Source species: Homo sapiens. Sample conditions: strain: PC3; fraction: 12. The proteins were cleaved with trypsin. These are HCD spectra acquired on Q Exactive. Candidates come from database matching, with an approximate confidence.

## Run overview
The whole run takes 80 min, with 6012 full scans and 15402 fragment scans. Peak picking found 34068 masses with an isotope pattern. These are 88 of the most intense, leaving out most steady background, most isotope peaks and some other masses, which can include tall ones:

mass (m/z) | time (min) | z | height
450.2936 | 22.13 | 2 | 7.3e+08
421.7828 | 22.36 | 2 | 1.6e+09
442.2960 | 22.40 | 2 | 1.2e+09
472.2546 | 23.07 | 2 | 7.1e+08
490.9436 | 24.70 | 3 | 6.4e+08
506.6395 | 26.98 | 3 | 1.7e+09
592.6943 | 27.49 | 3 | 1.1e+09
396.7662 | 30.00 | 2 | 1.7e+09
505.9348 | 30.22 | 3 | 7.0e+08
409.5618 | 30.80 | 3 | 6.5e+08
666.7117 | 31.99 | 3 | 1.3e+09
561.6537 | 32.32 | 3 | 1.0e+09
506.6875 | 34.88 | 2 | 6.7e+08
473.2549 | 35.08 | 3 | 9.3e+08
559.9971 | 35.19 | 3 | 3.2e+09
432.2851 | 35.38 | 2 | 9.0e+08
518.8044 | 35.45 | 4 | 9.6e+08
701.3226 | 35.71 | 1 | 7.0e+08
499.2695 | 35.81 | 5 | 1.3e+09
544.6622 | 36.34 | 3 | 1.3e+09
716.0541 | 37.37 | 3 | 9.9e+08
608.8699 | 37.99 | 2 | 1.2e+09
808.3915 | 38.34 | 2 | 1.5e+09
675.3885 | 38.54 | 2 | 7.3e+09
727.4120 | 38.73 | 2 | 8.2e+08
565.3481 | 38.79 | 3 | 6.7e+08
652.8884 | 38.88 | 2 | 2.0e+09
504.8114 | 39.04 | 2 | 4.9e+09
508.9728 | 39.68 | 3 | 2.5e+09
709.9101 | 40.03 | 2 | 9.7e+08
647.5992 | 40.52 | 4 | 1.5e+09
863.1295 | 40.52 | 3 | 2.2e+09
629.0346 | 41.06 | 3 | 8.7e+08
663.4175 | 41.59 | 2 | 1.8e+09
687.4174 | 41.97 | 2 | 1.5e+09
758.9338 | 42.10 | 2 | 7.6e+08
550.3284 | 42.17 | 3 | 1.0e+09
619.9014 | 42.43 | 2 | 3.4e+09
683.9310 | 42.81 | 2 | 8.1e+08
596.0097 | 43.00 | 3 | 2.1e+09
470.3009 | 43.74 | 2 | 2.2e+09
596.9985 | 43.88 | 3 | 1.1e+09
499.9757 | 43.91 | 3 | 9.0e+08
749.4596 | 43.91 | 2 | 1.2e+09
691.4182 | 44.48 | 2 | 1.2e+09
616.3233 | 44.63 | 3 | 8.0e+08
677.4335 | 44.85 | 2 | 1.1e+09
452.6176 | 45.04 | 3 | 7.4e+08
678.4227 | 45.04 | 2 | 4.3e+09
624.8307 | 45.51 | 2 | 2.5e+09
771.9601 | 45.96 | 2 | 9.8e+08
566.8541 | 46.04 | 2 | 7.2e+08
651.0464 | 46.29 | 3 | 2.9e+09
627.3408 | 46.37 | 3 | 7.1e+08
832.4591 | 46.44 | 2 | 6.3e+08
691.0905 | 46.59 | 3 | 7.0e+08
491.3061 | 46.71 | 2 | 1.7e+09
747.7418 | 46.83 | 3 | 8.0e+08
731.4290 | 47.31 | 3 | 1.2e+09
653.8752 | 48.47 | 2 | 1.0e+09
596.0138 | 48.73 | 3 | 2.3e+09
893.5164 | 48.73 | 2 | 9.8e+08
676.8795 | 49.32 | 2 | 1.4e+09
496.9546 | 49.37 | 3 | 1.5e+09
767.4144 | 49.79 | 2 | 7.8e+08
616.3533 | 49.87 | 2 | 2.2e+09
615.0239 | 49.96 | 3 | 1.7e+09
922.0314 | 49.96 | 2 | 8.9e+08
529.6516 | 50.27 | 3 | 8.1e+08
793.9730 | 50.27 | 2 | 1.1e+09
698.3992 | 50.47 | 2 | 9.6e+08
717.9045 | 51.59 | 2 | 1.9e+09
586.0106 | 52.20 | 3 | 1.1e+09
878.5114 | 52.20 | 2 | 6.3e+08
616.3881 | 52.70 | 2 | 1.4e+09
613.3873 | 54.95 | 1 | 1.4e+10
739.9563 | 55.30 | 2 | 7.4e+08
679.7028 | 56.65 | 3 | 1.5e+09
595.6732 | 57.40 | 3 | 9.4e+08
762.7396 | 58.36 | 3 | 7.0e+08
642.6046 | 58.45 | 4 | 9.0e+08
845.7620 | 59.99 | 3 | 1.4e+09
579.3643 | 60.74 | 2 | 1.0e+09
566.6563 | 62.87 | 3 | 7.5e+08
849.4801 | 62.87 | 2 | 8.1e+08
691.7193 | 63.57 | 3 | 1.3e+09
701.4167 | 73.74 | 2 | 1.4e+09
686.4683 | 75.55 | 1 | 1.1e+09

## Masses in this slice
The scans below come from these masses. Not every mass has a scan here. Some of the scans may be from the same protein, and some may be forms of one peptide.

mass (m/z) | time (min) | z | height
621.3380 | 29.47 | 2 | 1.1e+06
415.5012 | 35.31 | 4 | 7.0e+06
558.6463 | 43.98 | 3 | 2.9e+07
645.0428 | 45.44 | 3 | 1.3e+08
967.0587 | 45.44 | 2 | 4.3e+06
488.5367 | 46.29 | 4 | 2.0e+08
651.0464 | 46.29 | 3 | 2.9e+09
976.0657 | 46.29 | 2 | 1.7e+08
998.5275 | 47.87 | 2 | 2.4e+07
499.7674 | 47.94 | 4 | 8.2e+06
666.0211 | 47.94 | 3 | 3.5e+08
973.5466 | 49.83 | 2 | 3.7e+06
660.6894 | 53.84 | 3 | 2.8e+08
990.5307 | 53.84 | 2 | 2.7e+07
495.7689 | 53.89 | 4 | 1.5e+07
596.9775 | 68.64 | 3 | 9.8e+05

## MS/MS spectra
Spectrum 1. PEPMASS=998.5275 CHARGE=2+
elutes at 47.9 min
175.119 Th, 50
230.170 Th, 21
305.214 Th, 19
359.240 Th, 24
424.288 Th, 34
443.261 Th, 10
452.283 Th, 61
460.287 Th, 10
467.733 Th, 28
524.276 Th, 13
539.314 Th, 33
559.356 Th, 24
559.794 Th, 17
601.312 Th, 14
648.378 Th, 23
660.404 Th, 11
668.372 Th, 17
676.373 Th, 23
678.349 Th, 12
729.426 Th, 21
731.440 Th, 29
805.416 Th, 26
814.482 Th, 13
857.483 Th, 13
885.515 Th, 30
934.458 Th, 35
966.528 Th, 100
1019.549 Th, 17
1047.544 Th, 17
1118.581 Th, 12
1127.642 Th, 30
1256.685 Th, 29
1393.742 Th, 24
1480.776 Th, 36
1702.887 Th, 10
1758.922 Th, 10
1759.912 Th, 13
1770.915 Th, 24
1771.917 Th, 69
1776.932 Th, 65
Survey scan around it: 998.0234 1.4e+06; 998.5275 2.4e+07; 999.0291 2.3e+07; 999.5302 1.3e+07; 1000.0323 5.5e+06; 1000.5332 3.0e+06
Assigned peaks: y1 +R (175.119), y3 +AL (359.240), y4 +T (460.287), y5 +V (559.356), y6 +T (660.404), y7 +A (731.440), b1 +[+304.2071]-F (452.283), b2 +S (539.314), b3 +H (676.373), b4 +E (805.416), b5 +E (934.458), b6 +I (1047.544), b7 +A (1118.581), b7++ (559.794), y4-NH3 (443.261), y8-CH4SO (814.482), y9-CH4SO (885.515), y11-CH4SO (1127.642), y12-CH4SO (1256.685), y13-CH4SO (1393.742), y14-CH4SO (1480.776), a1 (424.288), a3 (648.378), a6 (1019.549), precursor-CH4SO++ (966.528), tag ion (305.214)
Peptide candidates:
* [+304.2071]-FSHEEIAM[+15.9949]ATVTALR, probability 0.99

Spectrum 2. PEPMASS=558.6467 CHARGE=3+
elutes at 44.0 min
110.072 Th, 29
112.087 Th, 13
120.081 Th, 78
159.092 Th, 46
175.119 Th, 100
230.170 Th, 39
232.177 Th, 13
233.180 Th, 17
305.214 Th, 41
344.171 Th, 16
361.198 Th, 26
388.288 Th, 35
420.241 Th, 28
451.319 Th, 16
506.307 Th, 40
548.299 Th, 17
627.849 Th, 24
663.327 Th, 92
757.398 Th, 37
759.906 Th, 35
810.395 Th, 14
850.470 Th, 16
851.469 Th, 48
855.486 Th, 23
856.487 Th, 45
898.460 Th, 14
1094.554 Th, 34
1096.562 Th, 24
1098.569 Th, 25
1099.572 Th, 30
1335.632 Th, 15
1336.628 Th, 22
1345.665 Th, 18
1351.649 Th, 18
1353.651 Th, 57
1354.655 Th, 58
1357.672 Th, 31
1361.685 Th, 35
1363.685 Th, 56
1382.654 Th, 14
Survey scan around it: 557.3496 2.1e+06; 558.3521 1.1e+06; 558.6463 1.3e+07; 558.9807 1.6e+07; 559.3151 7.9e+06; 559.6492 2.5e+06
Assigned peaks: y1 +R (175.119), y2 +W (361.198), y5++ +FAK[+304.2071] (506.307), y8++ +GAD (627.849), b1 +[+304.2071]-D (420.241), b3 +GA (548.299), b4 +D (663.327), b5 +F (810.395), y2-NH3 (344.171), immonium R-NH3 (112.087), immonium F (120.081), immonium W (159.092), tag ion (305.214)
Peptide candidates:
* [+304.2071]-DGADFAK[+304.2071]WR, probability 0.99

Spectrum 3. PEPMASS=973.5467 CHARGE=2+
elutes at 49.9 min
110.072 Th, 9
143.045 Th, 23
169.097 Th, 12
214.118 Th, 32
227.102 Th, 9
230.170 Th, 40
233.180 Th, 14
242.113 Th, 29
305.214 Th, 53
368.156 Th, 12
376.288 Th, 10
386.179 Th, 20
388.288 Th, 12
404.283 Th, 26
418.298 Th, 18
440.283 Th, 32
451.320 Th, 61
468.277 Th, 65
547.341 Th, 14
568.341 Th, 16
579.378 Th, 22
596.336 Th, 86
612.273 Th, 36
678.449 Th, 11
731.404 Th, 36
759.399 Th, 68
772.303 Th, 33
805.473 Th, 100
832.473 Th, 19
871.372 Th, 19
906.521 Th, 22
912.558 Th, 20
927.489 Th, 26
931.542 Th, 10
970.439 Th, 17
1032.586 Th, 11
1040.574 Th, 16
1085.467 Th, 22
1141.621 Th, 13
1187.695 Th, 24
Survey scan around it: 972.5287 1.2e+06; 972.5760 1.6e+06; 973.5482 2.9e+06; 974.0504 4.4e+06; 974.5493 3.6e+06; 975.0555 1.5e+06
Assigned peaks: y1 +K[+304.2071] (451.320), y2 +Q (579.378), y4 +PE (805.473), y5 +T (906.521), y8 +PAL (1187.695), b1 +[+304.2071]-Y (468.277), b2 +Q (596.336), b3 +Y (759.399), b5 +PA (927.489), b6 +L (1040.574), b7 +T (1141.621), a1 (440.283), a2 (568.341), a3 (731.404), PA internal (169.097), PE internal (227.102), tag ion (305.214)
Peptide candidates:
* [+304.2071]-YQYPALTPEQK[+304.2071], probability 0.99

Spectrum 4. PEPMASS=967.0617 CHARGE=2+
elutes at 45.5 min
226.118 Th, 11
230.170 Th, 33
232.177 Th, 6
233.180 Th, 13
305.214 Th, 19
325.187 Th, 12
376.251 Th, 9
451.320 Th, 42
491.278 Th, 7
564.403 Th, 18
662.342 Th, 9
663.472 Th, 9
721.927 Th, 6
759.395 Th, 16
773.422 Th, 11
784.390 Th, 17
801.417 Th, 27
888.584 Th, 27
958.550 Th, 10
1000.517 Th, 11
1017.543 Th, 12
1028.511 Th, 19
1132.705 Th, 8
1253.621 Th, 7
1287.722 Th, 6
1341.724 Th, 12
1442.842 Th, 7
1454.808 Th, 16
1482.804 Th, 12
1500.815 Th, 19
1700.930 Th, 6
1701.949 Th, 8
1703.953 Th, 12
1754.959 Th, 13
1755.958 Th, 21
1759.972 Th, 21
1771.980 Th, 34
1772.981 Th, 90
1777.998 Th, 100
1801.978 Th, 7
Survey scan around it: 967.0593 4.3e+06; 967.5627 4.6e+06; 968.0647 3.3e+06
Assigned peaks: y1 +K[+304.2071] (451.320), y2 +I (564.403), y3 +V (663.472), y5 +PQ (888.584), y7 +PF (1132.705), y10 +D[-18.0106]GR (1442.842), y10++ (721.927), b1 +[+304.2071]-A (376.251), b2 +D (491.278), b5 +D[-18.0106]GR (801.417), b11 (1482.804), b5-NH3 (784.390), b7-NH3 (1028.511), b9-NH3 (1253.621), a5 (773.422), a11 (1454.808), precursor-NH3++ (958.550), PQV internal (325.187), tag ion (305.214)
Peptide candidates:
* [+304.2071]-ADD[-18.0106]GRPFPQVIK[+304.2071], probability 0.85

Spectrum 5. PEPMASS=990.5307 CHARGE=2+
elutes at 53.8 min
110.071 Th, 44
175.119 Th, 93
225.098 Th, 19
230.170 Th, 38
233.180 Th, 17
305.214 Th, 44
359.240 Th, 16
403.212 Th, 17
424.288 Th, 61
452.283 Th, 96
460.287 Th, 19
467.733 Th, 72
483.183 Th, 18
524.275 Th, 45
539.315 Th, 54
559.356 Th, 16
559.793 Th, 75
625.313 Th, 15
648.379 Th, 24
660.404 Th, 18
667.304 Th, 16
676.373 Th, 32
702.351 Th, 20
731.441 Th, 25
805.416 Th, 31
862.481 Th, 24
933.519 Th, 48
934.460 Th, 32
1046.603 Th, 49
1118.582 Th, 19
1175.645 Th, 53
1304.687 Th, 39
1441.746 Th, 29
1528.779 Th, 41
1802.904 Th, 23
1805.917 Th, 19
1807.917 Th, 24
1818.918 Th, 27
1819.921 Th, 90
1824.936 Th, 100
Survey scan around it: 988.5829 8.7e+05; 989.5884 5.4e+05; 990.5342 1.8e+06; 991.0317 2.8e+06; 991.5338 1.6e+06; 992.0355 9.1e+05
Relative to scan 1, the neutral mass is about 15.99 Da lighter. Shared peaks include scan 1's b7, b7++, y1, y3, y4, y5, y6 and y7.
Assigned peaks: y1 +R (175.119), y3 +AL (359.240), y4 +T (460.287), y5 +V (559.356), y6 +T (660.404), y7 +A (731.441), y8 +M (862.481), y9 +A (933.519), y10 +I (1046.603), y11 +E (1175.645), y12 +E (1304.687), y13 +H (1441.746), y14 +S (1528.779), b1 +[+304.2071]-F (452.283), b2 +S (539.315), b3 +H (676.373), b4 +E (805.416), b5 +E (934.460), b7 +IA (1118.582), b7++ (559.793), b8++ +M (625.313), b10-H2O++ (702.351), a1 (424.288), a3 (648.379), SH internal (225.098), SHEE internal (483.183), immonium H (110.071), tag ion (305.214)
Peptide candidates:
* [+304.2071]-FSHEEIAMATVTALR, probability 0.99

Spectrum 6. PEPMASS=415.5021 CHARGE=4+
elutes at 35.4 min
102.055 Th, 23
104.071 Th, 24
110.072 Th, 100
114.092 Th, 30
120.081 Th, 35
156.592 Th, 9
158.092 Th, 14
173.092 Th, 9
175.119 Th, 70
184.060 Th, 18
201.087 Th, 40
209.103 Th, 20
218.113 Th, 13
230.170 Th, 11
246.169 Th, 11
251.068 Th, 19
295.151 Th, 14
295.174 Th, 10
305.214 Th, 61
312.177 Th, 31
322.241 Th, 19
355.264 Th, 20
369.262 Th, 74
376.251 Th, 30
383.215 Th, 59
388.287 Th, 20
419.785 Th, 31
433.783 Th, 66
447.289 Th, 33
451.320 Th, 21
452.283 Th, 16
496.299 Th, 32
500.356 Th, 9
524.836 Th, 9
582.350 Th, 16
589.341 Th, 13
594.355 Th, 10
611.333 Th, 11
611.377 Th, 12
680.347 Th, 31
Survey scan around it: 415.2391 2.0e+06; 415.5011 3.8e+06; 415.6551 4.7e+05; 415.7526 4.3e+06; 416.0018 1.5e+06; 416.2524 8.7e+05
Assigned peaks: y1 +R (175.119), y2 +H (312.177), y2++ (156.592), y3 +A (383.215), y4 +I (496.299), y6 +S[-18.0106]D (680.347), b1++ +[+304.2071]-K[+304.2071] (369.262), b2++ +E (433.783), b4++ +LS[-18.0106] (524.836), b5++ +D (582.350), y1-NH3 (158.092), y2-NH3 (295.151), AH internal (209.103), immonium E (102.055), immonium H (110.072), tag ion (305.214)
Peptide candidates:
* [+304.2071]-K[+304.2071]ELS[-18.0106]DIAHR, probability 0.90

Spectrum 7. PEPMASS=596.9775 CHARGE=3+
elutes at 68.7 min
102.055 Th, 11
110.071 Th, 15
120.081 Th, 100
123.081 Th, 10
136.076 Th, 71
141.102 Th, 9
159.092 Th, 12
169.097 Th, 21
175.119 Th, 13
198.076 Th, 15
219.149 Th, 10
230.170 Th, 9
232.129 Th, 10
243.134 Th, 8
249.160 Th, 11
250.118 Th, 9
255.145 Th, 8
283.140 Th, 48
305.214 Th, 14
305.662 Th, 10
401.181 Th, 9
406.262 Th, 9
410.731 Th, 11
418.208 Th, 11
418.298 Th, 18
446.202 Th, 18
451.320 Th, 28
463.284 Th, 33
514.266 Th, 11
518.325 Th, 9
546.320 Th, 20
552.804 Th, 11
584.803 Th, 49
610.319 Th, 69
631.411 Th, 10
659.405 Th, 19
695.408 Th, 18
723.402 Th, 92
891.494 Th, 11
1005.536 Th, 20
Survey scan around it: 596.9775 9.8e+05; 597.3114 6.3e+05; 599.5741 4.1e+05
Assigned peaks: y2 +VN (232.129), b1 +[+304.2071]-T (406.262), b2 +G (463.284), b3 +M[+15.9949] (610.319), b4 +L (723.402), b6 +PA (891.494), b7 +N (1005.536), b3-CH4SO (546.320), b4-CH4SO (659.405), a4 (695.408), PA-CO internal (141.102), PA internal (169.097), IE internal (243.134), PAN internal (283.140), PANY internal (446.202), immonium E (102.055), immonium F (120.081), immonium Y (136.076), tag ion (305.214)
Peptide candidates:
* [+304.2071]-TGM[+15.9949]LPANYIEFVN, probability 0.99

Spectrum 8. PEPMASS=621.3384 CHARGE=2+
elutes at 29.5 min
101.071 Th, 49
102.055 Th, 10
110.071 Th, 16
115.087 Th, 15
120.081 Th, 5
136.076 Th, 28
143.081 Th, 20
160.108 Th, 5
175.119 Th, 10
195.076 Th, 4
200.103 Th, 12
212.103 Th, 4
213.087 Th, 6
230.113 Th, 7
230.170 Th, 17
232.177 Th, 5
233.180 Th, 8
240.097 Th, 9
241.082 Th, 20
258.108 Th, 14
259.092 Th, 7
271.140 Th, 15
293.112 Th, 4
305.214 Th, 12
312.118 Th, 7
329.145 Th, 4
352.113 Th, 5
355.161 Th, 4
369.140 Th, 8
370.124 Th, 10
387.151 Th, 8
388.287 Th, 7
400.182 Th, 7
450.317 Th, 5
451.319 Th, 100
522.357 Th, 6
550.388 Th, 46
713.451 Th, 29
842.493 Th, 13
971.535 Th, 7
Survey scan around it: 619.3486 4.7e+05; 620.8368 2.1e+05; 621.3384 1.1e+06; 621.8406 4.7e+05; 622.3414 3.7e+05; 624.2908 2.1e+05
Assigned peaks: y1 +K[+304.2071] (451.319), y2 +V (550.388), y3 +Y (713.451), y4 +E (842.493), y5 +E (971.535), b2 +AA (143.081), b3 +Q (271.140), b4 +E (400.182), a2 (115.087), AQ internal (200.103), QE-CO internal (230.113), QE-H2O internal (240.097), EE-H2O internal (241.082), QE internal (258.108), EE internal (259.092), EY internal (293.112), AQE internal (329.145), QEE-H2O internal (369.140), QEE internal (387.151), immonium Q (101.071), immonium E (102.055), immonium Y (136.076), tag ion (305.214)
Peptide candidates:
* AAQEEYVK[+304.2071], probability 0.99

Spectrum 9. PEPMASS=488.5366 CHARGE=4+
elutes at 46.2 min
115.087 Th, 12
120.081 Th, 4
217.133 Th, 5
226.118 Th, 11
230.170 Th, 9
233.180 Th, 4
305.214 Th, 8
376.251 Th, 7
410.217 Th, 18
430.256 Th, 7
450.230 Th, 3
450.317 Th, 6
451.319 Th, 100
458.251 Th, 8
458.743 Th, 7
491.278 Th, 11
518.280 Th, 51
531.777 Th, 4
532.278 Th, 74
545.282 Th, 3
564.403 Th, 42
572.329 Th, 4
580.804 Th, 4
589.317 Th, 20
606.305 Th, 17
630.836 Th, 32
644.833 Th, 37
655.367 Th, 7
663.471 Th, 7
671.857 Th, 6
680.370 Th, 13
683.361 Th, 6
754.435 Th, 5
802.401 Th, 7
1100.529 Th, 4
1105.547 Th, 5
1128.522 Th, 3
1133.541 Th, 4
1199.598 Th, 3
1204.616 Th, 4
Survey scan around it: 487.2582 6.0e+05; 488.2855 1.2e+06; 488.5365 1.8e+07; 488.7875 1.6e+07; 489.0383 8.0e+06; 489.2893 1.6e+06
Relative to scan 4, this peptide measures about 18.01 Da heavier. The peaks in common include that scan's b1, b2, y1, y2 and y3.
Assigned peaks: y1 +K[+304.2071] (451.319), y2 +I (564.403), y3 +V (663.471), b1 +[+304.2071]-A (376.251), b2 +D (491.278), b3 +D (606.305), b5++ +GR (410.217), b6++ +P (458.743), b7++ +F (532.278), b8++ +P (580.804), b9++ +Q (644.833), b5-NH3 (802.401), b6-NH3++ (450.230), PQ internal (226.118), GRPF internal (458.251), immonium F (120.081), tag ion (305.214)
Peptide candidates:
* [+304.2071]-ADDGRPFPQVIK[+304.2071], probability 0.99

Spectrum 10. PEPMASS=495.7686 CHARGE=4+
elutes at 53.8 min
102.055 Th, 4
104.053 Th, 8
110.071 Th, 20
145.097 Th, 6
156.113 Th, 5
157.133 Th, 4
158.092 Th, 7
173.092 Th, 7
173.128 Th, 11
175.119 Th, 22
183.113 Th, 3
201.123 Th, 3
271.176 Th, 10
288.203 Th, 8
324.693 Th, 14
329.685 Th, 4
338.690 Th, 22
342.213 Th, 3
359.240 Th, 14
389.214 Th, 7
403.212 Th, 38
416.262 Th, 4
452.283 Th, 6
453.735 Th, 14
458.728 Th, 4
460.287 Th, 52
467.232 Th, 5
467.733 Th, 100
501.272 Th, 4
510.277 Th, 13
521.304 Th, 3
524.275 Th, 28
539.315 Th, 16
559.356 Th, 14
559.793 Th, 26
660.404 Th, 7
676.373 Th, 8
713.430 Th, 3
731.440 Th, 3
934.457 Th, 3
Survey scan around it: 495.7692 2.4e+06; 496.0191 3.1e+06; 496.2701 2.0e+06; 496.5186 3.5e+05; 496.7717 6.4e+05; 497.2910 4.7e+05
Same neutral mass as scan 5, at another charge and at about the same time. The peaks in common include scan 5's b5, b7++, y1, y3, y4, y5, y6 and y7.
Assigned peaks: y1 +R (175.119), y2 +L (288.203), y3 +A (359.240), y4 +T (460.287), y5 +V (559.356), y6 +T (660.404), y7 +A (731.440), b1 +[+304.2071]-F (452.283), b2 +S (539.315), b3 +H (676.373), b3++ (338.690), b4++ +E (403.212), b5 +E (934.457), b5++ (467.733), b6++ +I (524.275), b7++ +A (559.793), y1-NH3 (158.092), y2-NH3 (271.176), y3-NH3 (342.213), y7-H2O (713.430), b2-H2O (521.304), b3-H2O++ (329.685), b5-H2O++ (458.728), AT-CO internal (145.097), AT internal (173.092), TV-CO internal (173.128), TV-H2O internal (183.113), TV internal (201.123), immonium E (102.055), immonium M (104.053), immonium H (110.071)
Peptide candidates:
* [+304.2071]-FSHEEIAMATVTALR, probability 0.99

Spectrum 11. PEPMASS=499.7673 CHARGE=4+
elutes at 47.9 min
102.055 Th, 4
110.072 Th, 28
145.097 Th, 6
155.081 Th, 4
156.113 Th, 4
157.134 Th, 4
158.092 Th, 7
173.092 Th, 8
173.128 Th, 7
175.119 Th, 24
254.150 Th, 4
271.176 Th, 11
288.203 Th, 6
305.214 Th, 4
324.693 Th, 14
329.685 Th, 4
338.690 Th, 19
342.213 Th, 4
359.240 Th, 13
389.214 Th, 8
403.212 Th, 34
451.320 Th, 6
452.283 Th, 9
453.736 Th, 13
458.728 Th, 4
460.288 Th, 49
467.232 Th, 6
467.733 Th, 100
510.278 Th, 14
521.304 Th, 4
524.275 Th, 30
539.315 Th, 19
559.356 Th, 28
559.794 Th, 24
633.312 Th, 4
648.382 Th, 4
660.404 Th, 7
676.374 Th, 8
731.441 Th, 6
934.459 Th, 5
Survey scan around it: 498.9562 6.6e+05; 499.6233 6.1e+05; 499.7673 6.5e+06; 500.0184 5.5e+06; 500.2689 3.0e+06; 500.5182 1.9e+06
Same neutral mass as scan 1, in a different charge state and at about the same time. Shared peaks include scan 1's b5, b7++, y1, y3, y4, y5, y6 and y7.
Assigned peaks: y1 +R (175.119), y2 +L (288.203), y3 +A (359.240), y4 +T (460.288), y5 +V (559.356), y6 +T (660.404), y7 +A (731.441), b1 +[+304.2071]-F (452.283), b2 +S (539.315), b3 +H (676.374), b3++ (338.690), b4++ +E (403.212), b5 +E (934.459), b5++ (467.733), b6++ +I (524.275), b7++ +A (559.794), b8++ +M[+15.9949] (633.312), y1-NH3 (158.092), y2-NH3 (271.176), y3-NH3 (342.213), b2-H2O (521.304), b3-H2O++ (329.685), b5-H2O++ (458.728), a3 (648.382), AT-CO internal (145.097), AT-H2O internal (155.081), AT internal (173.092), immonium E (102.055), immonium H (110.072), tag ion (305.214)
Peptide candidates:
* [+304.2071]-FSHEEIAM[+15.9949]ATVTALR, probability 0.99

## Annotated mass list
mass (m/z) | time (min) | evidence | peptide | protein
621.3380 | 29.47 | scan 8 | AAQEEYVK[+304.2071] | ALDOA
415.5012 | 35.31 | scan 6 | [+304.2071]-K[+304.2071]ELS[-18.0106]DIAHR | ALDOA
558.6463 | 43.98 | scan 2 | [+304.2071]-DGADFAK[+304.2071]WR | ALDOA (or a close relative)
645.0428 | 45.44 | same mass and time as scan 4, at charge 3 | [+304.2071]-ADD[-18.0106]GRPFPQVIK[+304.2071] | ALDOA
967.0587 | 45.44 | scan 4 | [+304.2071]-ADD[-18.0106]GRPFPQVIK[+304.2071] | ALDOA
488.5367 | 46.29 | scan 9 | [+304.2071]-ADDGRPFPQVIK[+304.2071] | ALDOA
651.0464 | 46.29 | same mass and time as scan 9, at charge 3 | [+304.2071]-ADDGRPFPQVIK[+304.2071] | ALDOA
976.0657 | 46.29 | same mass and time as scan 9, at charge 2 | [+304.2071]-ADDGRPFPQVIK[+304.2071] | ALDOA
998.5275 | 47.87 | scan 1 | [+304.2071]-FSHEEIAM[+15.9949]ATVTALR | ALDOA
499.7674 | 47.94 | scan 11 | [+304.2071]-FSHEEIAM[+15.9949]ATVTALR | ALDOA
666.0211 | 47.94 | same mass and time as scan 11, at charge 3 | [+304.2071]-FSHEEIAM[+15.9949]ATVTALR | ALDOA
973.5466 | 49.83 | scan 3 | [+304.2071]-YQYPALTPEQK[+304.2071] | ALDOA
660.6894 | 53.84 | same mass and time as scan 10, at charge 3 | [+304.2071]-FSHEEIAMATVTALR | ALDOA
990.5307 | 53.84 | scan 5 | [+304.2071]-FSHEEIAMATVTALR | ALDOA
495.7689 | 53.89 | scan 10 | [+304.2071]-FSHEEIAMATVTALR | ALDOA
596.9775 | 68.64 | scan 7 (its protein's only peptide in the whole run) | [+304.2071]-TGM[+15.9949]LPANYIEFVN | NEBL (or a close relative) (rests on one peptide)

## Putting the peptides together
- Scans 1, 2, 3, 4, 5, 6, 8, 9, 10 and 11: 6 peptides of Fructose-bisphosphate aldolase A (ALDOA, P04075). These scans cover residues 3-22, 88-99, 141-149, 244-258 and 323-330 of its 364 residues. 1 of the peptides could also come from a close relative.